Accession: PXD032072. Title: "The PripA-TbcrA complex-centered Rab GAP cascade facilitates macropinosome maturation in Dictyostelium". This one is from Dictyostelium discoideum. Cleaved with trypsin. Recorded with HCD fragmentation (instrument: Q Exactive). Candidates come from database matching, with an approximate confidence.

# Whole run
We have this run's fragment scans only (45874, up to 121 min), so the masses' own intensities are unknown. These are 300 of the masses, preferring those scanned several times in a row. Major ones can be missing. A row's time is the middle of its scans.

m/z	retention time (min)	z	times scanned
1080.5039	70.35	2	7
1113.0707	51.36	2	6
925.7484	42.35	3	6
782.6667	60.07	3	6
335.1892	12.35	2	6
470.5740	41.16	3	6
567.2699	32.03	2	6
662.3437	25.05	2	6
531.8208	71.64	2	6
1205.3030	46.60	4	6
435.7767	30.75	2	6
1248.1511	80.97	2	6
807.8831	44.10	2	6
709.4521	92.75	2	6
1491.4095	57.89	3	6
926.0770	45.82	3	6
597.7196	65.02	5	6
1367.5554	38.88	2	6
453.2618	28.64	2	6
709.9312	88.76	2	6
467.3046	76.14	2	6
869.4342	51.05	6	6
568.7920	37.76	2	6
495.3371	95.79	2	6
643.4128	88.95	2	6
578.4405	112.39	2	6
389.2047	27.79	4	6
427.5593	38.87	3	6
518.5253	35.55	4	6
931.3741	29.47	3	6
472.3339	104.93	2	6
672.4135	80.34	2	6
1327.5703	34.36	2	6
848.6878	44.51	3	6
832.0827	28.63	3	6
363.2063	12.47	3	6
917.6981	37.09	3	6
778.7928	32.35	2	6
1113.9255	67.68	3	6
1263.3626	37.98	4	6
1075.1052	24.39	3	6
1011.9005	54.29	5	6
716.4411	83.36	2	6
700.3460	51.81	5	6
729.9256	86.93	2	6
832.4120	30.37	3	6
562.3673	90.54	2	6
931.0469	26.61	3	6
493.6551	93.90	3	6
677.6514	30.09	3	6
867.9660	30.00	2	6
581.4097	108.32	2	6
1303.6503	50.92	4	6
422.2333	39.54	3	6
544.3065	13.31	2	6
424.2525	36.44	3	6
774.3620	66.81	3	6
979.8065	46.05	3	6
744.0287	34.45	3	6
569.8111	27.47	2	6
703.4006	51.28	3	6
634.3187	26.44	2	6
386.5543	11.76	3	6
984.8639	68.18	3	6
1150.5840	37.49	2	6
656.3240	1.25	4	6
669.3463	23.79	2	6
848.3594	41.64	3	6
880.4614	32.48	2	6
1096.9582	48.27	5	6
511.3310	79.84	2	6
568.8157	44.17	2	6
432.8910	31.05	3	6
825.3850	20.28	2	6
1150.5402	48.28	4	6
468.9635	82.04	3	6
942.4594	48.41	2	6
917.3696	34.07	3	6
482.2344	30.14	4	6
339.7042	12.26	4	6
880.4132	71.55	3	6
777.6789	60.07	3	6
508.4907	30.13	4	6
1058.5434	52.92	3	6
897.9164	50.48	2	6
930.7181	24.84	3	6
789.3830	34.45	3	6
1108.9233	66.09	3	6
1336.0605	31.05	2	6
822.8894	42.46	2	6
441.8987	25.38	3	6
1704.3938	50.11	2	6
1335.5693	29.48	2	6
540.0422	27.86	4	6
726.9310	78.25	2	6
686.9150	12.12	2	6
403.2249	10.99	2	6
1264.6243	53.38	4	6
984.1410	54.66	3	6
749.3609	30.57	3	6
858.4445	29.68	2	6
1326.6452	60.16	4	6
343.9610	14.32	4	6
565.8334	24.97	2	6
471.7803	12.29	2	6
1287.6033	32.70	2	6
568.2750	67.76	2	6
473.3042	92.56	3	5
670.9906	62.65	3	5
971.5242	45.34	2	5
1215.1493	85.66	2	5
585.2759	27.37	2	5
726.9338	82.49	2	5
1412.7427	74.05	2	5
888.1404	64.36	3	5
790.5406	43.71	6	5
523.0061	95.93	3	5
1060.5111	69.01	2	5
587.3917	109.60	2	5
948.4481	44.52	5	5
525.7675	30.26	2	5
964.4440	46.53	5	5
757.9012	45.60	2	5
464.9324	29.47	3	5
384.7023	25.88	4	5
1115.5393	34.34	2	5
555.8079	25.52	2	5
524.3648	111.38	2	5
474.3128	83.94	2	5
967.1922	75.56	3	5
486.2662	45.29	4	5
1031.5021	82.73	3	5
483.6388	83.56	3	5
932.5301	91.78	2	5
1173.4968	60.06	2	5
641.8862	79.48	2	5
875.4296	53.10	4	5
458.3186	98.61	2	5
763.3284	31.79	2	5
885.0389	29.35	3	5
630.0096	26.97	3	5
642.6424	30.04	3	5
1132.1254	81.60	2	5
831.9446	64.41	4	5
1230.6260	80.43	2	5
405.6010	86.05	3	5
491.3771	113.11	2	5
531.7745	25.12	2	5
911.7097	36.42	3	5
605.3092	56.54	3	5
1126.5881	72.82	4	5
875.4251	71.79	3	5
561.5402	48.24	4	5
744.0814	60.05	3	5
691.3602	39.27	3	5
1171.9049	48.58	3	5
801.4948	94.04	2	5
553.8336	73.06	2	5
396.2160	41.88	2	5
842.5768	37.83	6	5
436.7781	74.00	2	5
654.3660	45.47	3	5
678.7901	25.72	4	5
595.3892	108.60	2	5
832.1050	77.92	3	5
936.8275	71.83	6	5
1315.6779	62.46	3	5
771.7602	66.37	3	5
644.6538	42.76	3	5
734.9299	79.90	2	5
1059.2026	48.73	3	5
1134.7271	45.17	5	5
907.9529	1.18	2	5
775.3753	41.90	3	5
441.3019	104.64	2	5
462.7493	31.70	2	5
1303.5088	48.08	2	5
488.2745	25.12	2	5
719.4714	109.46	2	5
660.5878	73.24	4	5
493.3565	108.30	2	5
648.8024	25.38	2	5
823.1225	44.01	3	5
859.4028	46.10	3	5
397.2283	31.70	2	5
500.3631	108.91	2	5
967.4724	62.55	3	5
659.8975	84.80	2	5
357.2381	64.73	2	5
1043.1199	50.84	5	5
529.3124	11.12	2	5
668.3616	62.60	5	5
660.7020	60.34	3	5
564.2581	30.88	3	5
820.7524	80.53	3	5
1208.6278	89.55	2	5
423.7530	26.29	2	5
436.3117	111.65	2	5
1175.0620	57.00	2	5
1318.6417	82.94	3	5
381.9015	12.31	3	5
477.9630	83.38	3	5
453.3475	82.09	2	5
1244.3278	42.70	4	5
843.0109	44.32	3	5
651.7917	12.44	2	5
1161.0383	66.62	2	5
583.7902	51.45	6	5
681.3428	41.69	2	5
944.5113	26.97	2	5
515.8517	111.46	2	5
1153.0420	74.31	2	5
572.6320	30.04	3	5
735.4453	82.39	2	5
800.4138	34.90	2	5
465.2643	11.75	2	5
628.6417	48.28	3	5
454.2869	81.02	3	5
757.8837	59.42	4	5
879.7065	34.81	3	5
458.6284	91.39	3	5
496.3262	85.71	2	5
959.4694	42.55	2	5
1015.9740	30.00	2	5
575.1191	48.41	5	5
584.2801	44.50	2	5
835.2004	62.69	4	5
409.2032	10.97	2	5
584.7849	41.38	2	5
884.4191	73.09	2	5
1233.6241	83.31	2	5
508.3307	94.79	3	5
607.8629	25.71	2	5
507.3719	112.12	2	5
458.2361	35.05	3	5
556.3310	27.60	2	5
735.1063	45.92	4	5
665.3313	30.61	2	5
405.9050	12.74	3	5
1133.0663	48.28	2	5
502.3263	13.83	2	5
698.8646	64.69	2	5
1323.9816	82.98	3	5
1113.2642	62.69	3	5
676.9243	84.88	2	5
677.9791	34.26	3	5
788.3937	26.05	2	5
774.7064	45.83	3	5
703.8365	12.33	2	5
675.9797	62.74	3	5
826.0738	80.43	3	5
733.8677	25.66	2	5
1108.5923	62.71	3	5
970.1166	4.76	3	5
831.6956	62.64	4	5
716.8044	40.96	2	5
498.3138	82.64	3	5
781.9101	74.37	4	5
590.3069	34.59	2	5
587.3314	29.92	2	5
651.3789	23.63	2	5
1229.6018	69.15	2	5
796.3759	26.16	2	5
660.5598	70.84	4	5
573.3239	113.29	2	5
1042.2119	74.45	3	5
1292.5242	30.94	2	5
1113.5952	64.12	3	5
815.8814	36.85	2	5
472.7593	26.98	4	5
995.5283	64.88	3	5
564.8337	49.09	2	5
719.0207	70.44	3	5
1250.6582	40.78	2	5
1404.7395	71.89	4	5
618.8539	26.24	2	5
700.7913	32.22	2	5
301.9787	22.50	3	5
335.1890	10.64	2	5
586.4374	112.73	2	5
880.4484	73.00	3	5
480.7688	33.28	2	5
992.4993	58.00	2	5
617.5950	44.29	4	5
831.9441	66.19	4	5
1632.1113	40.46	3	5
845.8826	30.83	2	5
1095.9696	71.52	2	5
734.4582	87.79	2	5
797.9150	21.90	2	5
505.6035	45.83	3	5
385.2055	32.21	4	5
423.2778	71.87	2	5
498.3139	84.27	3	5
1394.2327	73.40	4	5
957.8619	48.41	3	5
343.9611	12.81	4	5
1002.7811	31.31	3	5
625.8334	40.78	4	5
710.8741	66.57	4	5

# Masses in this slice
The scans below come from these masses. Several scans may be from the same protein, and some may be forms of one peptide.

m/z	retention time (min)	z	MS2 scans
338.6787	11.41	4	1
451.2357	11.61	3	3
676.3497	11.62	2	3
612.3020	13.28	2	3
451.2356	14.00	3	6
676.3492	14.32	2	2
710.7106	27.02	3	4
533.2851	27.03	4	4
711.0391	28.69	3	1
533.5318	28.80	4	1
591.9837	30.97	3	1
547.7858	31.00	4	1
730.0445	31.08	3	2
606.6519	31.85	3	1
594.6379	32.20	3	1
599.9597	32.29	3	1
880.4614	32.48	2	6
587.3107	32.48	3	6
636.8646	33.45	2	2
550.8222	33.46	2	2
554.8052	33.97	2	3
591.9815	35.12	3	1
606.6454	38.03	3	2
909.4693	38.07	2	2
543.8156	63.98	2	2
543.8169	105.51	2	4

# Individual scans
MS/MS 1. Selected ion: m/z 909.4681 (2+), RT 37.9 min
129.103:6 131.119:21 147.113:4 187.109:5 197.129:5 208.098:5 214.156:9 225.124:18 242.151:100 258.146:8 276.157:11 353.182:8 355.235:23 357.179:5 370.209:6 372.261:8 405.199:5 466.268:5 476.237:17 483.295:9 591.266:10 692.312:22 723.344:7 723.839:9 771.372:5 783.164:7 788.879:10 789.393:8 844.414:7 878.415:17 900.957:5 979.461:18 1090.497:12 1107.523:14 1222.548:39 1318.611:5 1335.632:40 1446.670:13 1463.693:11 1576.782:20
ID: LQLQLDQTK[Carboxymethyl]TDAEEK (more likely than not, 75%); alternatively anything else (less likely, 25%)
Source protein: PH domain-containing protein DDB_G0275795 (DDB_G0275795, Q1ZXL0), if the peptide is right
Marked peaks:
y1-H2O	129.103
y1	147.113
a2	214.156
b2-NH3	225.124
b2	242.151
y2-H2O	258.146
y2	276.157
b3	355.235
internal-QLD	357.179
internal-QLQ	370.209
y3	405.199
b4-NH3	466.268
y4	476.237
b4	483.295
y5	591.266
y6	692.312
y12-H2O++	723.344
y12-NH3++	723.839
y14-NH3++	844.414
y7	878.415
prec-NH3++	900.957
y8	979.461
y9-NH3	1090.497
y9	1107.523
y10	1222.548
y11-NH3	1318.611
y11	1335.632
y12-NH3	1446.670
y12	1463.693
y13	1576.782

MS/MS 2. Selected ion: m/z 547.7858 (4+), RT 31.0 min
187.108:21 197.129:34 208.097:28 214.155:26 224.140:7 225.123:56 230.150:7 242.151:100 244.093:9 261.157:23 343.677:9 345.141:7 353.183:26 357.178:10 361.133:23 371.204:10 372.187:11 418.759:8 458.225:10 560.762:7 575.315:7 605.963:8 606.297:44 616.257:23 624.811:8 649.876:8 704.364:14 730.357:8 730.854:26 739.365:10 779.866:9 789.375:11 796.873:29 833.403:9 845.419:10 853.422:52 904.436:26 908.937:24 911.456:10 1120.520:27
ID: LQLQLDQTKTDAEEK[Carboxymethyl]QNK (more likely than not, 75%); alternatively anything else (less likely, 25%)
Source protein: PH domain-containing protein DDB_G0275795 (DDB_G0275795, Q1ZXL0), if the peptide is right
Marked peaks:
a2	214.155
b2-H2O	224.140
b2-NH3	225.123
internal-TK	230.150
b2	242.151
internal-DQ	244.093
y2	261.157
y5-H2O++	343.677
internal-DQT	345.141
internal-QLD	357.178
y3-H2O	371.204
y3-NH3	372.187
internal-LDQT	458.225
y9++	560.762
y4	575.315
y10++	624.811
y5	704.364
y12-H2O++	730.357
y12-NH3++	730.854
y12++	739.365
y13++	796.873
y6	833.403
y14++	853.422
y7	904.436
y15-NH3++	908.937
y9	1120.520

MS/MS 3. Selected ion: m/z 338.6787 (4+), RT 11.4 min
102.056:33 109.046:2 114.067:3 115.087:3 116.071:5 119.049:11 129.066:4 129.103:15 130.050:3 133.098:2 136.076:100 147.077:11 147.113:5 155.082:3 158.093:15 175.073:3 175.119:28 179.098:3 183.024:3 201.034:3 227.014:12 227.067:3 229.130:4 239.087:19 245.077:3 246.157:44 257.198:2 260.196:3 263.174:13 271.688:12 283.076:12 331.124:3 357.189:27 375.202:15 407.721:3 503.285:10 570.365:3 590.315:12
ID: KKAEIEDYEAR (almost certain, 99%)
Source protein: PH domain-containing protein DDB_G0275795 (DDB_G0275795, Q1ZXL0)
Marked peaks:
E immonium	102.056
b2++	129.103
Y immonium	136.076
y1-NH3	158.093
y1	175.119
y3-H2O++	179.098
internal-ED-H2O	227.067
y2-NH3	229.130
internal-ED	245.077
y2	246.157
b2	257.198
y3-H2O	357.189
y3	375.202
b7++	407.721
b5	570.365

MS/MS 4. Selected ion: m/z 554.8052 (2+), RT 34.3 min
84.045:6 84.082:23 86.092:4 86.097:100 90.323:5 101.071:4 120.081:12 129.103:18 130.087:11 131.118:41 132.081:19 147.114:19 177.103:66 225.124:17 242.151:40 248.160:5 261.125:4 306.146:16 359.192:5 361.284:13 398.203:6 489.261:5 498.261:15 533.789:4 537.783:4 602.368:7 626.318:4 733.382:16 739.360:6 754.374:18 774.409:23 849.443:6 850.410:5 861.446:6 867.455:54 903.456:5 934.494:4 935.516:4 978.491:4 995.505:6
ID: LQLQLDQTK with a sodium ion in place of a proton (+21.982 Da); the site is not settled (highly likely, 90%)
Source protein: PH domain-containing protein DDB_G0275795 (DDB_G0275795, Q1ZXL0)
Marked peaks:
Q-NH3 immonium	84.045
K-NH3 immonium	84.082
L/I immonium	86.097
Q immonium	101.071
y1-H2O	129.103
y1-NH3	130.087
y1	147.114
b2-NH3	225.124
b2	242.151
y2	248.160
y3-NH3	359.192
y8-H2O++	489.261
y8++	498.261
y5	626.318
b6	733.382
y6	754.374
y7-H2O	849.443
b7	861.446
y7	867.455
y8-NH3	978.491
y8	995.505

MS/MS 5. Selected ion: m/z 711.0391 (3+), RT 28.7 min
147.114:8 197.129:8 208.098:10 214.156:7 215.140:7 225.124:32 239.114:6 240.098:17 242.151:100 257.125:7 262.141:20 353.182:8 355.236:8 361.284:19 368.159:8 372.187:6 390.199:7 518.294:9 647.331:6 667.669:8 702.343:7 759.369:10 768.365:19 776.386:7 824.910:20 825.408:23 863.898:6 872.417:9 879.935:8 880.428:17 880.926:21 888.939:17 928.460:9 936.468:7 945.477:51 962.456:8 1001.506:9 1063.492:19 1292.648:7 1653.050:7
ID: LQLQLDQTKTDAEEKQN[Deamidated]K (almost certain, 98%)
Source protein: PH domain-containing protein DDB_G0275795 (DDB_G0275795, Q1ZXL0)
Marked peaks:
y1	147.114
a2	214.156
b2-NH3	225.124
b2	242.151
y2	262.141
b3	355.236
y3-H2O	372.187
y3	390.199
y4	518.294
y5	647.331
y12-NH3++	702.343
y13-H2O++	759.369
y13++	768.365
y6	776.386
y14++	824.910
y14++ isotope	825.408
y15-H2O++	879.935
y15-NH3++	880.428
y15-NH3++ isotope	880.926
y15++	888.939
y16-H2O++	936.468
y16++	945.477
y8	962.456
y9	1063.492
y11	1292.648

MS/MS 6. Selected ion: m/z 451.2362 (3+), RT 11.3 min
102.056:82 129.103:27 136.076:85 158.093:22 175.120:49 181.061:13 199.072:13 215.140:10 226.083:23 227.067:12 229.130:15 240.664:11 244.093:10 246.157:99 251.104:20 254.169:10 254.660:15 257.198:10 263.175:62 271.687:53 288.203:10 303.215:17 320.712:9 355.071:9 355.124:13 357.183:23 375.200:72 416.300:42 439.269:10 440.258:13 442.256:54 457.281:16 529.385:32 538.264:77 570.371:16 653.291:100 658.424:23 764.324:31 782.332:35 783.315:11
Same neutral mass as scan 3, at another charge and at about the same time. The peaks in common include that scan's b2, b2++, y1, y2 and y3.
ID: KKAEIEDYEAR (almost certain, 99%)
Source protein: PH domain-containing protein DDB_G0275795 (DDB_G0275795, Q1ZXL0)
Marked peaks:
E immonium	102.056
b2++	129.103
Y immonium	136.076
y1-NH3	158.093
y1	175.120
y2-NH3	229.130
y2	246.157
b2	257.198
y3	375.200
b4-H2O	439.269
b4	457.281
y4	538.264
y5	653.291
y6-H2O	764.324
y6	782.332

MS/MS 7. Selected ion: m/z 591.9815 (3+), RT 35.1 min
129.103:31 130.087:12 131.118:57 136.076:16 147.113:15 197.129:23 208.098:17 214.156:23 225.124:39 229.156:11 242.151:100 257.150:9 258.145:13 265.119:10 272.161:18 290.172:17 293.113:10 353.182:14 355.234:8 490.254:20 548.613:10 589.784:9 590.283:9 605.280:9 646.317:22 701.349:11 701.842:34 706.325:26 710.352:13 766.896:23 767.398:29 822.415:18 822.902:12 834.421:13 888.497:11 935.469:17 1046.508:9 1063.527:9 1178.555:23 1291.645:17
Against scan 5, the neutral mass is about 357.17 Da lighter. Shared peaks include scan 5's b2, b3 and y1. Moved by the same mass, divided by the ion's charge: scan 5's y8 to 605.280 (y5 here), y9 to 706.325 (y6 here), y11 to 935.469 (y8 here), y13++ to 589.784 (y10++ here), y14++ to 646.317 (y11++ here).
ID: LQLQLDQTKTDAEE[Methyl]K (highly likely, 85%); alternatively anything else (less likely, 15%)
Source protein: PH domain-containing protein DDB_G0275795 (DDB_G0275795, Q1ZXL0)
Marked peaks:
y1-H2O	129.103
y1-NH3	130.087
y1	147.113
a2	214.156
b2-NH3	225.124
b2	242.151
y2-H2O	272.161
y2	290.172
b3	355.234
y4	490.254
y10++	589.784
y10++ isotope	590.283
y5	605.280
y11++	646.317
y12-H2O++	701.349
y12-NH3++	701.842
y6	706.325
y12++	710.352
y13++	766.896
y13++ isotope	767.398
y14-NH3++	822.415
y7	834.421
y8	935.469
y9-NH3	1046.508
y9	1063.527
y10	1178.555
y11	1291.645

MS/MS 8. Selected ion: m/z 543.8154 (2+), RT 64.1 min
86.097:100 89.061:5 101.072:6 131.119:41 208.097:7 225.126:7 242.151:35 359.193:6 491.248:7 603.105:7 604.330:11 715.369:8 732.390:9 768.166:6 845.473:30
Relative to scan 4, the neutral mass is about 21.98 Da lighter. Shared peaks include scan 4's b2. Shifted by that mass: scan 4's y5 to 604.330, y6 to 732.390, y7 to 845.473.
ID: LQLQLDQTK (almost certain, 99%)
Source protein: PH domain-containing protein DDB_G0275795 (DDB_G0275795, Q1ZXL0)
Marked peaks:
L/I immonium	86.097
Q immonium	101.072
b2-NH3	225.126
b2	242.151
y3-NH3	359.193
y4	491.248
y5	604.330
y6-NH3	715.369
y6	732.390
y7	845.473

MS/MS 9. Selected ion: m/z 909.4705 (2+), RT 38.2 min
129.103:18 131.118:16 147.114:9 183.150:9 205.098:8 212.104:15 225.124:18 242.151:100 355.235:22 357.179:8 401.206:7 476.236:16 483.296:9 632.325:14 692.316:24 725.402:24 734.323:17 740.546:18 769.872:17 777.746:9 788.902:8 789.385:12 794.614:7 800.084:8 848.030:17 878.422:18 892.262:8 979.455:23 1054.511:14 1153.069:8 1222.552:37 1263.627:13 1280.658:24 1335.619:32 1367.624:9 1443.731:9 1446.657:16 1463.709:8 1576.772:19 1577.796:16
Against scan 7, the neutral mass is about 44.00 Da heavier. The peaks in common include that scan's b2, b3 and y1. Moved by the same mass, divided by the ion's charge: scan 7's y7 to 878.422, y8 to 979.455, y10 to 1222.552, y13++ to 788.902.
ID: LQLQLDQTK[Carboxymethyl]TDAEEK (more likely than not, 75%); alternatively anything else (less likely, 25%)
Source protein: PH domain-containing protein DDB_G0275795 (DDB_G0275795, Q1ZXL0), if the peptide is right
Marked peaks:
y1-H2O	129.103
y1	147.114
b2-NH3	225.124
b2	242.151
b3	355.235
internal-QLD	357.179
y4	476.236
b4	483.296
y6	692.316
y13++	788.902
y7	878.422
y8	979.455
y10	1222.552
y11	1335.619
y12-NH3	1446.657
y12	1463.709
y13	1576.772

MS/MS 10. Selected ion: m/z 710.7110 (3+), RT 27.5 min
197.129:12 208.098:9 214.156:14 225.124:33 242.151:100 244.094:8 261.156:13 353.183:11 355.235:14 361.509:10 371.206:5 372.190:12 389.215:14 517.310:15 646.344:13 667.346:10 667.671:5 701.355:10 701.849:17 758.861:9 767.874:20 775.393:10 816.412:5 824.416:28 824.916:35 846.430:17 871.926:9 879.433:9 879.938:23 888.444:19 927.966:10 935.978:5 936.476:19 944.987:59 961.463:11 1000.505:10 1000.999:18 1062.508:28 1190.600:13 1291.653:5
Relative to scan 5, the neutral mass is about 0.98 Da lighter. Shared peaks include scan 5's b2 and b3. Shifted by that mass: scan 5's y2 to 261.156, y3 to 389.215, y4 to 517.310, y6 to 775.393, y8 to 961.463.
ID: LQLQLDQTKTDAEEKQNK (almost certain, 99%)
Source protein: PH domain-containing protein DDB_G0275795 (DDB_G0275795, Q1ZXL0)
Marked peaks:
a2	214.156
b2-NH3	225.124
b2	242.151
internal-DQ	244.094
y2	261.156
b3	355.235
y3-H2O	371.206
y3-NH3	372.190
y3	389.215
y4	517.310
y12-H2O++	701.355
y12-NH3++	701.849
y13-H2O++	758.861
y13++	767.874
y6	775.393
y14++	824.416
y14++ isotope	824.916
y7	846.430
y15-H2O++	879.433
y15-NH3++	879.938
y15++	888.444
y16-H2O++	935.978
y16-NH3++	936.476
y16++	944.987
y8	961.463
y17-NH3++	1000.505
y17-NH3++ isotope	1000.999
y9	1062.508
y10	1190.600
y11	1291.653

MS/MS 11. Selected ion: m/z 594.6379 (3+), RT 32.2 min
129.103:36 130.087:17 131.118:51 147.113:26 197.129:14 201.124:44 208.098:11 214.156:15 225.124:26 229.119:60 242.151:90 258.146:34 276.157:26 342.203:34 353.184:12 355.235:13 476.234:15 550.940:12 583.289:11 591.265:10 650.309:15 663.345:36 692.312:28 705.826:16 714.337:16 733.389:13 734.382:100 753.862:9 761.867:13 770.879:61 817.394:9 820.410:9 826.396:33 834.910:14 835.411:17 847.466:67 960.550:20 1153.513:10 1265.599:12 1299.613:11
Against scan 4, the neutral mass is about 673.30 Da heavier. The peaks in common include scan 4's b2, b6 and y1. Shifted by that mass, divided by the ion's charge: that scan's y5 to 1299.613 (y11 here), y8++ to 834.910 (y14++ here).
ID: LQLQLDQTKTDAEEK plus a sodium ion in place of a proton (+21.982 Da), site not determined (highly likely, 90%)
Source protein: PH domain-containing protein DDB_G0275795 (DDB_G0275795, Q1ZXL0)
Marked peaks:
y1-H2O	129.103
y1-NH3	130.087
y1	147.113
a2	214.156
b2-NH3	225.124
b2	242.151
y2-H2O	258.146
y2	276.157
b3	355.235
y4	476.234
y5	591.265
y11++	650.309
y6	692.312
y12-NH3++	705.826
y12++	714.337
b6	733.389
y13-H2O++	761.867
y13++	770.879
y7	820.410
y14-NH3++	826.396
y14++	834.910
y14++ isotope	835.411
y11	1299.613

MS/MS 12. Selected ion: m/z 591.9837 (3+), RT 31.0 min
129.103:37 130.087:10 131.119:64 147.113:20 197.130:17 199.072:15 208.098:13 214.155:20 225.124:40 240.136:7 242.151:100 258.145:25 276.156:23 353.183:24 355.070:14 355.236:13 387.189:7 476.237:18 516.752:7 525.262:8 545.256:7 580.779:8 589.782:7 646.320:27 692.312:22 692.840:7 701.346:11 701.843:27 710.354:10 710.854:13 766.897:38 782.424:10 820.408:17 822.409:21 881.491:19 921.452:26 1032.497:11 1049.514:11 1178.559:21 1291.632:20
ID: no reliable match

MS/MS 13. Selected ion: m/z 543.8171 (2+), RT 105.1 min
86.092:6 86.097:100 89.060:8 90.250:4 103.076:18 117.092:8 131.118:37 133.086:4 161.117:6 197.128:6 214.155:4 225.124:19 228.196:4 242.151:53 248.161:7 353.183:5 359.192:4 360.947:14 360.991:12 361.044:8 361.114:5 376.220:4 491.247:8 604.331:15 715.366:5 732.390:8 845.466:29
Same precursor as scan 8, but 41 min later. Recurring here: that scan's b2, y4, y5 and y6.
ID: LQLQLDQTK (almost certain, 99%)
Source protein: PH domain-containing protein DDB_G0275795 (DDB_G0275795, Q1ZXL0)
Marked peaks:
L/I immonium	86.097
a2	214.155
b2-NH3	225.124
b2	242.151
y2	248.161
y3-NH3	359.192
y3	376.220
y4	491.247
y5	604.331
y6-NH3	715.366
y6	732.390

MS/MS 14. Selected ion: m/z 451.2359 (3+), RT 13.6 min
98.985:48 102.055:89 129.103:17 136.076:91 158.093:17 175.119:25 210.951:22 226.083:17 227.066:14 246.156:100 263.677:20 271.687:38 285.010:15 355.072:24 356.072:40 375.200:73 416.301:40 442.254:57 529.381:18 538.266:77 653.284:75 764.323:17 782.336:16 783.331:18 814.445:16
Same neutral mass as scan 3, in a different charge state, but 2 min later. The peaks in common include that scan's b2++, y1, y2 and y3.
ID: KKAEIEDYEAR (almost certain, 99%)
Source protein: PH domain-containing protein DDB_G0275795 (DDB_G0275795, Q1ZXL0)
Marked peaks:
E immonium	102.055
b2++	129.103
Y immonium	136.076
y1-NH3	158.093
y1	175.119
y2	246.156
y3	375.200
y4	538.266
y5	653.284
y6-H2O	764.323
y6	782.336
b7	814.445

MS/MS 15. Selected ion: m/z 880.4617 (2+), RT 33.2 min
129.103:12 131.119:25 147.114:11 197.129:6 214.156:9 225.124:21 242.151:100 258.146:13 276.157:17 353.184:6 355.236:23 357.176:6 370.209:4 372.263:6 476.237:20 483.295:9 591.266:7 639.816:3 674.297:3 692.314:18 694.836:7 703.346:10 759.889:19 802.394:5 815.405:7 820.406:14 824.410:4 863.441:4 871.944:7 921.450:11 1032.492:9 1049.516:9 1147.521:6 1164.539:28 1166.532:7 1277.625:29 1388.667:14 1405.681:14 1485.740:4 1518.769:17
Against scan 7, this peptide measures about 14.01 Da lighter. Shared peaks include that scan's b2, b3 and y1. Shifted by that mass: that scan's y2 to 276.157, y4 to 476.237, y5 to 591.266, y6 to 692.314, y7 to 820.406.
ID: LQLQLDQTKTDAEEK (almost certain, 99%)
Source protein: PH domain-containing protein DDB_G0275795 (DDB_G0275795, Q1ZXL0)
Marked peaks:
y1-H2O	129.103
y1	147.114
a2	214.156
b2-NH3	225.124
b2	242.151
y2-H2O	258.146
y2	276.157
b3	355.236
internal-QLD	357.176
internal-QLQ	370.209
y4	476.237
b4	483.295
y5	591.266
y6-H2O	674.297
y6	692.314
y12-NH3++	694.836
y12++	703.346
y13++	759.889
y7-H2O	802.394
y14-NH3++	815.405
y7	820.406
prec-NH3++	871.944
y8	921.450
y9-NH3	1032.492
y9	1049.516
y10-NH3	1147.521
y10	1164.539
y11	1277.625
y12-NH3	1388.667
y12	1405.681
y13	1518.769

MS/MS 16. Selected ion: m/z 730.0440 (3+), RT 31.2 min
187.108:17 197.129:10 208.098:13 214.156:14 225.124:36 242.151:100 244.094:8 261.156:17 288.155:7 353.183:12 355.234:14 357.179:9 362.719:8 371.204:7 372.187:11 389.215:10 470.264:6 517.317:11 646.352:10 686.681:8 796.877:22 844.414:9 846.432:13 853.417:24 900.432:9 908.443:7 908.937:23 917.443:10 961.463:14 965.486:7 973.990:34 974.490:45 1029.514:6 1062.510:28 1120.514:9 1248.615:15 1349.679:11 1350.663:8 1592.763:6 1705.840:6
Compared with scan 10, this peptide measures about 58.00 Da heavier. Recurring here: scan 10's b2, b3, y2, y3, y4, y7, y8 and y9. Shifted by that mass, divided by the ion's charge: scan 10's y10 to 1248.615, y11 to 1349.679, y13++ to 796.877, y14++ to 853.417, y15++ to 917.443.
ID: LQLQLDQTK[Carboxymethyl]TDAEEKQNK (more likely than not, 75%); alternatively anything else (less likely, 25%)
Source protein: PH domain-containing protein DDB_G0275795 (DDB_G0275795, Q1ZXL0), if the peptide is right
Marked peaks:
a2	214.156
b2-NH3	225.124
b2	242.151
internal-DQ	244.094
y2	261.156
internal-TK[Carboxymethyl]	288.155
b3	355.234
internal-QLD	357.179
y3-H2O	371.204
y3-NH3	372.187
y3	389.215
internal-LQLD	470.264
y4	517.317
y5	646.352
y13++	796.877
y14-H2O++	844.414
y7	846.432
y14++	853.417
y15-H2O++	908.443
y15-NH3++	908.937
y15++	917.443
y8	961.463
y16-NH3++	965.486
y16++	973.990
y16++ isotope	974.490
y17-NH3++	1029.514
y9	1062.510
y10	1248.615
y11	1349.679
y13	1592.763
y14	1705.840

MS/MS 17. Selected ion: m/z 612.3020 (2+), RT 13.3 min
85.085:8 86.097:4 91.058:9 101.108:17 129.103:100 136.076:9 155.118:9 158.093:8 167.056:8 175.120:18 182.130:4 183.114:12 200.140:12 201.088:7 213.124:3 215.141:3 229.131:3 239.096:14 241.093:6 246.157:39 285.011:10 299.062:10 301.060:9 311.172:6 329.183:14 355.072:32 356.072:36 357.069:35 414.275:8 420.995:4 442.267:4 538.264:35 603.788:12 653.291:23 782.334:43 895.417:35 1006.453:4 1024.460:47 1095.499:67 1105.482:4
Against scan 3, the neutral mass is about 128.10 Da lighter. Shared peaks include scan 3's y1 and y2. Shifted by that mass: scan 3's b5 to 442.267 (b4 here).
ID: KAEIEDYEAR (almost certain, 99%)
Source protein: PH domain-containing protein DDB_G0275795 (DDB_G0275795, Q1ZXL0)
Marked peaks:
L/I immonium	86.097
a1	101.108
Y immonium	136.076
y1-NH3	158.093
y1	175.120
b2-H2O	182.130
b2-NH3	183.114
b2	200.140
internal-AE	201.088
y2-NH3	229.131
y2	246.157
b3-H2O	311.172
b3	329.183
a4	414.275
b4	442.267
y4	538.264
prec-NH3++	603.788
y5	653.291
y6	782.334
y7	895.417
y8-H2O	1006.453
y8	1024.460
y9	1095.499

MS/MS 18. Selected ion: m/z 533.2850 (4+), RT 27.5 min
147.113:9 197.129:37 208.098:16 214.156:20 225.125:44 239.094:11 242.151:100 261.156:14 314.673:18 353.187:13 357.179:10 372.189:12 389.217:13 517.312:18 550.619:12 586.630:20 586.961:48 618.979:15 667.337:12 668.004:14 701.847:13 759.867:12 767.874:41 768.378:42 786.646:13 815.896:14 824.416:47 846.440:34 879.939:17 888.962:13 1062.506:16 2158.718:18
Same neutral mass as scan 10, at another charge and at about the same time. Shared peaks include that scan's b2, y2, y3, y4, y7, y9, y13++ and y14++.
ID: LQLQLDQTKTDAEEKQNK (almost certain, 99%)
Source protein: PH domain-containing protein DDB_G0275795 (DDB_G0275795, Q1ZXL0)
Marked peaks:
y1	147.113
a2	214.156
b2-NH3	225.125
b2	242.151
y2	261.156
y5-H2O++	314.673
internal-QLD	357.179
y3-NH3	372.189
y3	389.217
y4	517.312
y12-NH3++	701.847
y13++	767.874
y13++ isotope	768.378
y14-NH3++	815.896
y14++	824.416
y7	846.440
y15-NH3++	879.939
y9	1062.506

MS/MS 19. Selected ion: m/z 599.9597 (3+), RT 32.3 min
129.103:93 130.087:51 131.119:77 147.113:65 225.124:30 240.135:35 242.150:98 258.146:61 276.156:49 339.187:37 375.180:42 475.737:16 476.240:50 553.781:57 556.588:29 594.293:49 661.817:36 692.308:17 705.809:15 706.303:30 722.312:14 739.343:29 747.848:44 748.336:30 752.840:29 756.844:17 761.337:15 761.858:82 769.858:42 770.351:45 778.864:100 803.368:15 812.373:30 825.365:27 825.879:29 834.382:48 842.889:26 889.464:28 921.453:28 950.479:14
Relative to scan 15, this peptide measures about 37.95 Da heavier. Shared peaks include that scan's b2, y1, y2, y4, y6 and y8. Moved by the same mass, divided by the ion's charge: that scan's y12++ to 722.312, y13++ to 778.864.
ID: LQLQLDQTKTDAEEK + a calcium ion in place of two protons (+37.947 Da) (site open) (highly likely, 90%)
Source protein: PH domain-containing protein DDB_G0275795 (DDB_G0275795, Q1ZXL0)
Marked peaks:
y1-H2O	129.103
y1-NH3	130.087
y1	147.113
b2-NH3	225.124
b2	242.150
y2-H2O	258.146
y2	276.156
y4	476.240
b9++	553.781
b11++	661.817
y6	692.308
y12++	722.312
b13++	761.858
y13-H2O++	769.858
y13-NH3++	770.351
y13++	778.864
y14-NH3++	834.382
y14++	842.889
y8	921.453

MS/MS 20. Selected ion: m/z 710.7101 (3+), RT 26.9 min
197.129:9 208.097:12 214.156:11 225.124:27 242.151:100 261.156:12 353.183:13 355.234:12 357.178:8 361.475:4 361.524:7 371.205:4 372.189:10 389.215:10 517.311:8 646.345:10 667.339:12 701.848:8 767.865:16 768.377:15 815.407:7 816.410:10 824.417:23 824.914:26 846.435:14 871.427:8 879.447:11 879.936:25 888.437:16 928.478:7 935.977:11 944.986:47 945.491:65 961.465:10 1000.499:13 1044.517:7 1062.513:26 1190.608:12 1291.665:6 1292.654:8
Same neutral mass as scan 18, in a different charge state. The peaks in common include that scan's b2, y2, y3, y4, y7, y9, y13++ and y14++.
ID: LQLQLDQTKTDAEEKQNK (almost certain, 99%)
Source protein: PH domain-containing protein DDB_G0275795 (DDB_G0275795, Q1ZXL0)
Marked peaks:
a2	214.156
b2-NH3	225.124
b2	242.151
y2	261.156
b3	355.234
internal-QLD	357.178
y3-H2O	371.205
y3-NH3	372.189
y3	389.215
y4	517.311
y5	646.345
y12-NH3++	701.848
y13++	767.865
y14-H2O++	815.407
y14++	824.417
y14++ isotope	824.914
y7	846.435
y15-H2O++	879.447
y15-NH3++	879.936
y15++	888.437
y16-H2O++	935.977
y16++	944.986
y16++ isotope	945.491
y8	961.465
y17-NH3++	1000.499
y9	1062.513
y10	1190.608
y11	1291.665

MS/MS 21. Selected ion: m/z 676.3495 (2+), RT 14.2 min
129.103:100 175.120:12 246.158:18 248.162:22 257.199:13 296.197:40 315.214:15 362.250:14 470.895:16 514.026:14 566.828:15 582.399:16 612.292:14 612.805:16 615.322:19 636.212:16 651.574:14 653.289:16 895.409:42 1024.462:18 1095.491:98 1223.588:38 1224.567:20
Same neutral mass as scan 3, in a different charge state, but 3 min later. Shared peaks include that scan's b2, y1 and y2.
ID: KKAEIEDYEAR (almost certain, 99%)
Source protein: PH domain-containing protein DDB_G0275795 (DDB_G0275795, Q1ZXL0)
Marked peaks:
y1	175.120
y2	246.158
b2	257.199
y10++	612.292
y5	653.289
y7	895.409
y8	1024.462
y9	1095.491
y10	1223.588

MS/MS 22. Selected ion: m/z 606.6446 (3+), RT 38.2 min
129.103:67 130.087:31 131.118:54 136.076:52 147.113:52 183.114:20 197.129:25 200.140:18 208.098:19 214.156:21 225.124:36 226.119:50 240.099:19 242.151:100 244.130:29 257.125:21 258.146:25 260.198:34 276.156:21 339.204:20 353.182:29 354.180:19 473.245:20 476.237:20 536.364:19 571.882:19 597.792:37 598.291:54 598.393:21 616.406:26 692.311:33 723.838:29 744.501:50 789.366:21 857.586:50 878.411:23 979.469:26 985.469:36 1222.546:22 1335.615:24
Against scan 15, the neutral mass is about 58.00 Da heavier. Shared peaks include that scan's b2, y1, y2, y4 and y6. Moved by the same mass: scan 15's y7 to 878.411, y8 to 979.469, y10 to 1222.546.
ID: LQLQLDQTK[Carboxymethyl]TDAEEK (more likely than not, 75%); alternatively anything else (less likely, 25%)
Source protein: PH domain-containing protein DDB_G0275795 (DDB_G0275795, Q1ZXL0), if the peptide is right
Marked peaks:
y1-H2O	129.103
y1-NH3	130.087
y1	147.113
a2	214.156
b2-NH3	225.124
b2	242.151
y2-H2O	258.146
y2	276.156
y4	476.237
y6	692.311
y12-NH3++	723.838
y7	878.411
y8	979.469
y10	1222.546

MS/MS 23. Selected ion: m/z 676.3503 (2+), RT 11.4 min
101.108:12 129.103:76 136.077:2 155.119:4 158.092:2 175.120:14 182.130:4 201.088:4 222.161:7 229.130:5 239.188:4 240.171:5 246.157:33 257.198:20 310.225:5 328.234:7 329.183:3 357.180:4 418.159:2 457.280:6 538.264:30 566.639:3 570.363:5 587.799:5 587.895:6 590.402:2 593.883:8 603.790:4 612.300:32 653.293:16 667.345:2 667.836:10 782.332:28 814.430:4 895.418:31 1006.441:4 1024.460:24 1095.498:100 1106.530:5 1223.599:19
The same neutral mass as scan 14, at another charge, but 2 min earlier. Shared peaks include that scan's b7, y1, y2, y4, y5 and y6.
ID: KKAEIEDYEAR (almost certain, 99%)
Source protein: PH domain-containing protein DDB_G0275795 (DDB_G0275795, Q1ZXL0)
Marked peaks:
a1	101.108
Y immonium	136.077
y1-NH3	158.092
y1	175.120
internal-AE	201.088
y2-NH3	229.130
b2-H2O	239.188
b2-NH3	240.171
y2	246.157
b2	257.198
b3-H2O	310.225
b3	328.234
internal-KAE	329.183
b4	457.280
y4	538.264
b5	570.363
y10-NH3++	603.790
y10++	612.300
y5	653.293
prec-H2O++	667.345
prec-NH3++	667.836
y6	782.332
b7	814.430
y7	895.418
y8-H2O	1006.441
y8	1024.460
y9	1095.498
b9	1106.530
y10	1223.599

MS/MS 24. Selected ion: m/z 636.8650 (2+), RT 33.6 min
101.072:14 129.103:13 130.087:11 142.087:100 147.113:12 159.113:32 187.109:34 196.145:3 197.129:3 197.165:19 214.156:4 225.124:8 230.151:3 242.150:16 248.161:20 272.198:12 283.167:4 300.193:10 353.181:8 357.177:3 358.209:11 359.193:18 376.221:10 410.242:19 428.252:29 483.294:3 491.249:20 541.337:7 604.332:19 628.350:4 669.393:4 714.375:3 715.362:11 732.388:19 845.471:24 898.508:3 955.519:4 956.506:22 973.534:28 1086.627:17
Against scan 13, the neutral mass is about 186.10 Da heavier. Recurring here: scan 13's y2, y3, y4, y5 and y6. Shifted by that mass: scan 13's b2 to 428.252 (b3 here).
ID: K[Carboxymethyl]LQLQLDQTK (more likely than not, 65%); alternatively [Carboxymethyl]-KLQLQLDQTK (less likely, 5%); alternatively anything else (less likely, 30%)
Source protein: PH domain-containing protein DDB_G0275795 (DDB_G0275795, Q1ZXL0), if the peptide is right
Marked peaks for the leading candidate:
Q immonium	101.072
y1-H2O	129.103
y1-NH3	130.087
y1	147.113
a1	159.113
internal-LQ-CO	214.156
y2-H2O	230.151
internal-LQ	242.150
y2	248.161
a2	272.198
b2-NH3	283.167
b2	300.193
internal-QLD	357.177
y3-H2O	358.209
y3-NH3	359.193
y3	376.221
b3-H2O	410.242
b3	428.252
internal-LQLQ	483.294
y4	491.249
b4	541.337
y5	604.332
prec-NH3++	628.350
b5	669.393
y6-H2O	714.375
y6-NH3	715.362
y6	732.388
y7	845.471
y8-H2O	955.519
y8-NH3	956.506
y8	973.534
y9	1086.627

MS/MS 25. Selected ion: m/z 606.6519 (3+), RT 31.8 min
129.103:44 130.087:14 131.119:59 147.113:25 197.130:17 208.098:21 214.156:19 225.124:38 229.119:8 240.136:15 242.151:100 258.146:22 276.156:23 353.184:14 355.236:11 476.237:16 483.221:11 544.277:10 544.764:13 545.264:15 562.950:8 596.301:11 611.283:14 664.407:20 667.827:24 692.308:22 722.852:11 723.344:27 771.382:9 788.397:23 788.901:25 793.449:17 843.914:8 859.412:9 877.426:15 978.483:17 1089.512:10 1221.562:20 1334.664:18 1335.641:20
ID: LQLQLDQTK[Carboxymethyl]TDAEEK (about even, 40%); alternatively anything else (about even, 60%)
Source protein: PH domain-containing protein DDB_G0275795 (DDB_G0275795, Q1ZXL0), if the peptide is right
Marked peaks:
y1-H2O	129.103
y1-NH3	130.087
y1	147.113
a2	214.156
b2-NH3	225.124
internal-LD	229.119
b2	242.151
y2-H2O	258.146
y2	276.156
b3	355.236
y4	476.237
y9-H2O++	545.264
y6	692.308
y12-H2O++	723.344
y14-H2O++	843.914
y9-H2O	1089.512
y11	1335.641

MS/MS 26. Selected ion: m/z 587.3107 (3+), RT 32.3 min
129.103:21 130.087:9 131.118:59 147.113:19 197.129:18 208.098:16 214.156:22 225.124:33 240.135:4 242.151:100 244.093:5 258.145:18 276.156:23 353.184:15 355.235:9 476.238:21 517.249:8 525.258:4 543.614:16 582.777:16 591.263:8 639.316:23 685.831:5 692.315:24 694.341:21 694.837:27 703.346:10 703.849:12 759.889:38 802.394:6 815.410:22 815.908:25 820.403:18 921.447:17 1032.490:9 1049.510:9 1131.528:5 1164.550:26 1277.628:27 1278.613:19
The same neutral mass as scan 15, in a different charge state. Recurring here: scan 15's y6, y7, y8, y9, y10, y11, y12++ and y13++.
ID: LQLQLDQTKTDAEEK (almost certain, 99%)
Source protein: PH domain-containing protein DDB_G0275795 (DDB_G0275795, Q1ZXL0)
Marked peaks:
y1-H2O	129.103
y1-NH3	130.087
y1	147.113
a2	214.156
b2-NH3	225.124
b2	242.151
internal-DQ	244.093
y2-H2O	258.145
y2	276.156
b3	355.235
y4	476.238
y9++	525.258
y10++	582.777
y5	591.263
y11++	639.316
y6	692.315
y12-H2O++	694.341
y12-NH3++	694.837
y12++	703.346
y12++ isotope	703.849
y13++	759.889
y7-H2O	802.394
y14-NH3++	815.410
y14-NH3++ isotope	815.908
y7	820.403
y8	921.447
y9-NH3	1032.490
y9	1049.510
y10	1164.550
y11	1277.628

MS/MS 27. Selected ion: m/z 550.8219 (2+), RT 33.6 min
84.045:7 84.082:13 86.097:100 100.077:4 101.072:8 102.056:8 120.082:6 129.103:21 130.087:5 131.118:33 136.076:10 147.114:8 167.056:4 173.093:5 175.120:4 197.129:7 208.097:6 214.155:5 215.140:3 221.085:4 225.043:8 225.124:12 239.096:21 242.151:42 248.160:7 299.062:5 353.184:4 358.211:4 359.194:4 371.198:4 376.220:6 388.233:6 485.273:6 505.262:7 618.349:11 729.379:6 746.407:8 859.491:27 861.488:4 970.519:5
ID: unknown

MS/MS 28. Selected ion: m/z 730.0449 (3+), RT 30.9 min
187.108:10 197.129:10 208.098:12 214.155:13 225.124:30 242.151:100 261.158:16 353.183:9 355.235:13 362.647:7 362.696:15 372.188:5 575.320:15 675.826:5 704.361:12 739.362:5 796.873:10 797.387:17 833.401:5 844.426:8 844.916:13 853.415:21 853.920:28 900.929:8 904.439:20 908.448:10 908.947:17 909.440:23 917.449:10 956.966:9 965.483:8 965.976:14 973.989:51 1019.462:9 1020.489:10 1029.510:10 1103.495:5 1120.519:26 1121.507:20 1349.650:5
Relative to scan 10, the neutral mass is about 58.00 Da heavier. Recurring here: that scan's b2, b3 and y2. Moved by the same mass: scan 10's y4 to 575.320, y6 to 833.401, y7 to 904.439, y8 to 1019.462, y9 to 1120.519.
ID: LQLQLDQTKTDAEEK[Carboxymethyl]QNK (more likely than not, 75%); alternatively anything else (less likely, 25%)
Source protein: PH domain-containing protein DDB_G0275795 (DDB_G0275795, Q1ZXL0), if the peptide is right
Marked peaks:
a2	214.155
b2-NH3	225.124
b2	242.151
y2	261.158
b3	355.235
y3-NH3	372.188
y4	575.320
y5	704.361
y12++	739.362
y13++	796.873
y6	833.401
y14-NH3++	844.916
y14++	853.415
y14++ isotope	853.920
y7	904.439
y15-H2O++	908.448
y15-NH3++	908.947
y15++	917.449
y16-NH3++	965.483
y16++	973.989
y8	1019.462
y17-NH3++	1029.510
y9-NH3	1103.495
y9	1120.519
y11	1349.650

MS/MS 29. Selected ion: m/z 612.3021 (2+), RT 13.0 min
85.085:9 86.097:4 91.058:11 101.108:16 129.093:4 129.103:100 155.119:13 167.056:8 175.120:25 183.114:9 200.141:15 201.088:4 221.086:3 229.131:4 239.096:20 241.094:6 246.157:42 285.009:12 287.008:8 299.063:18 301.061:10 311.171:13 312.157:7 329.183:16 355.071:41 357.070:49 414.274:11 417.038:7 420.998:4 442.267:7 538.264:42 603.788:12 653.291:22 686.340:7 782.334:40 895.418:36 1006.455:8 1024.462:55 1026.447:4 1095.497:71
Same precursor as scan 17 and at about the same time. Recurring here: scan 17's y1, y2, y4, y5, y6, y7, y8 and y9.
ID: KAEIEDYEAR (almost certain, 99%)
Source protein: PH domain-containing protein DDB_G0275795 (DDB_G0275795, Q1ZXL0)
Marked peaks:
L/I immonium	86.097
a1	101.108
y1	175.120
b2-NH3	183.114
b2	200.141
internal-AE	201.088
y2-NH3	229.131
y2	246.157
b3-H2O	311.171
b3-NH3	312.157
b3	329.183
a4	414.274
b4	442.267
y4	538.264
prec-NH3++	603.788
y5	653.291
b6	686.340
y6	782.334
y7	895.418
y8-H2O	1006.455
y8	1024.462
y9	1095.497

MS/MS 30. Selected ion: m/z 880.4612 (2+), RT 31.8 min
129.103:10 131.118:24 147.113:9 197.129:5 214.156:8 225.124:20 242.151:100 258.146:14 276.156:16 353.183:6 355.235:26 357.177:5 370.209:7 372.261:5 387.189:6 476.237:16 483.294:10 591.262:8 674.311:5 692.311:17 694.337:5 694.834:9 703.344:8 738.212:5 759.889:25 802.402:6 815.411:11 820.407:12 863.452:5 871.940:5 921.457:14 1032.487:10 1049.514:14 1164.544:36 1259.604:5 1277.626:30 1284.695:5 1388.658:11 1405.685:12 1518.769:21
The same precursor as scan 15. Shared peaks include scan 15's y8, y9, y10, y11, y12, y12++, y13 and y13++.
ID: LQLQLDQTKTDAEEK (almost certain, 99%)
Source protein: PH domain-containing protein DDB_G0275795 (DDB_G0275795, Q1ZXL0)
Marked peaks:
y1-H2O	129.103
y1	147.113
a2	214.156
b2-NH3	225.124
b2	242.151
y2-H2O	258.146
y2	276.156
b3	355.235
internal-QLD	357.177
internal-QLQ	370.209
y3-H2O	387.189
y4	476.237
b4	483.294
y5	591.262
y6	692.311
y12-H2O++	694.337
y12-NH3++	694.834
y12++	703.344
y13++	759.889
y7-H2O	802.402
y14-NH3++	815.411
y7	820.407
prec-NH3++	871.940
y8	921.457
y9-NH3	1032.487
y9	1049.514
y10	1164.544
y11-H2O	1259.604
y11	1277.626
b11	1284.695
y12-NH3	1388.658
y12	1405.685
y13	1518.769

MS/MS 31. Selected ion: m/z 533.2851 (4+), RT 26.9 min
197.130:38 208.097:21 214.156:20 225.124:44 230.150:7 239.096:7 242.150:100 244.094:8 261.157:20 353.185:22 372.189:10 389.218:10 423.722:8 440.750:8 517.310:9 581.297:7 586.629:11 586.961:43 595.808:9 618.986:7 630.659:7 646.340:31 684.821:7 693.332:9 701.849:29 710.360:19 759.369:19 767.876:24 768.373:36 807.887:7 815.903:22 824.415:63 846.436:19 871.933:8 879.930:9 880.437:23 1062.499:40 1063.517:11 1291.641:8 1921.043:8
The same neutral mass as scan 10, at another charge. Shared peaks include that scan's y2, y3, y4, y7, y9, y11, y13++ and y14++.
ID: LQLQLDQTKTDAEEKQNK (almost certain, 99%)
Source protein: PH domain-containing protein DDB_G0275795 (DDB_G0275795, Q1ZXL0)
Marked peaks:
a2	214.156
b2-NH3	225.124
internal-TK	230.150
b2	242.150
internal-DQ	244.094
y2	261.157
y3-NH3	372.189
y3	389.218
y7++	423.722
y4	517.310
b15+++	581.297
y10++	595.808
y12-NH3++	701.849
y12++	710.360
y13-NH3++	759.369
y13++	767.876
y13++ isotope	768.373
y14-NH3++	815.903
y14++	824.415
y7	846.436
y15-NH3++	879.930
y9	1062.499
y11	1291.641

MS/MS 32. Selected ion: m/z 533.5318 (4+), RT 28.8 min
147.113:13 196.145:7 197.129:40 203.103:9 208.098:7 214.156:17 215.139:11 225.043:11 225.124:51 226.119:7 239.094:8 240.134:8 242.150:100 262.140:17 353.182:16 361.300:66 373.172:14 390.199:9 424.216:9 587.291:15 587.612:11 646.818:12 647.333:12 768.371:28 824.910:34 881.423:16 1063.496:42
The same neutral mass as scan 5, in a different charge state and at about the same time. The peaks in common include that scan's b2, y1, y2, y3, y5, y9, y13++ and y14++.
ID: LQLQLDQTKTDAEEKQN[Deamidated]K (almost certain, 98%)
Source protein: PH domain-containing protein DDB_G0275795 (DDB_G0275795, Q1ZXL0)
Marked peaks:
y1	147.113
a2	214.156
b2-NH3	225.124
b2	242.150
y2	262.140
y3-NH3	373.172
y3	390.199
y7++	424.216
y10-H2O++	587.291
y11++	646.818
y5	647.333
y13++	768.371
y14++	824.910
y9	1063.496

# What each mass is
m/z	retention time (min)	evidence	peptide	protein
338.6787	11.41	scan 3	KKAEIEDYEAR	DDB_G0275795
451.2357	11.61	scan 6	KKAEIEDYEAR	DDB_G0275795
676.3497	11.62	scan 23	KKAEIEDYEAR	DDB_G0275795
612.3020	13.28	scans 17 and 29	KAEIEDYEAR	DDB_G0275795
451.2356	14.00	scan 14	KKAEIEDYEAR	DDB_G0275795
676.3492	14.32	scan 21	KKAEIEDYEAR	DDB_G0275795
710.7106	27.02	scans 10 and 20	LQLQLDQTKTDAEEKQNK	DDB_G0275795
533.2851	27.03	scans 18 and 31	LQLQLDQTKTDAEEKQNK	DDB_G0275795
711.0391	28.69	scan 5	LQLQLDQTKTDAEEKQN[Deamidated]K	DDB_G0275795
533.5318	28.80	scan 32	LQLQLDQTKTDAEEKQN[Deamidated]K	DDB_G0275795
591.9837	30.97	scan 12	unassigned	-
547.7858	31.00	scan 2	LQLQLDQTKTDAEEK[Carboxymethyl]QNK (uncertain)	DDB_G0275795, if the peptide is right
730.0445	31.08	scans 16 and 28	LQLQLDQTK[Carboxymethyl]TDAEEKQNK (uncertain)	DDB_G0275795, if the peptide is right
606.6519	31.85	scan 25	LQLQLDQTK[Carboxymethyl]TDAEEK (only a guess)	DDB_G0275795, if the peptide is right
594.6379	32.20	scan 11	LQLQLDQTKTDAEEK with a sodium ion in place of a proton (+21.982 Da) (unlocalised)	DDB_G0275795
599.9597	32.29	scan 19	LQLQLDQTKTDAEEK, carrying a calcium ion in place of two protons (+37.947 Da) at an undetermined site	DDB_G0275795
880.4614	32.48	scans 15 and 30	LQLQLDQTKTDAEEK	DDB_G0275795
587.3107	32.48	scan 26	LQLQLDQTKTDAEEK	DDB_G0275795
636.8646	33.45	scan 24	K[Carboxymethyl]LQLQLDQTK (uncertain)	DDB_G0275795, if the peptide is right
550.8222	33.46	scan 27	unassigned	-
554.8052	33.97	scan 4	LQLQLDQTK and a sodium ion in place of a proton (+21.982 Da), position not fixed by the fragments	DDB_G0275795
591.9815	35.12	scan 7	LQLQLDQTKTDAEE[Methyl]K	DDB_G0275795
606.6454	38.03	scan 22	LQLQLDQTK[Carboxymethyl]TDAEEK (uncertain)	DDB_G0275795, if the peptide is right
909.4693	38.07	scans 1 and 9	LQLQLDQTK[Carboxymethyl]TDAEEK (uncertain)	DDB_G0275795, if the peptide is right
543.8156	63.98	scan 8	LQLQLDQTK	DDB_G0275795
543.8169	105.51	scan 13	LQLQLDQTK	DDB_G0275795

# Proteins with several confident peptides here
- Scans 3, 4, 5, 6, 7, 8, 10, 11, 13, 14, 15, 17, 18, 19, 20, 21, 23, 26, 29, 30, 31 and 32: 5 peptides of PH domain-containing protein DDB_G0275795 (DDB_G0275795, Q1ZXL0). These scans cover residues 518-535 and 543-553 of its 808 residues. Scans 1, 2, 9, 16, 22, 24, 25 and 28 may belong here too.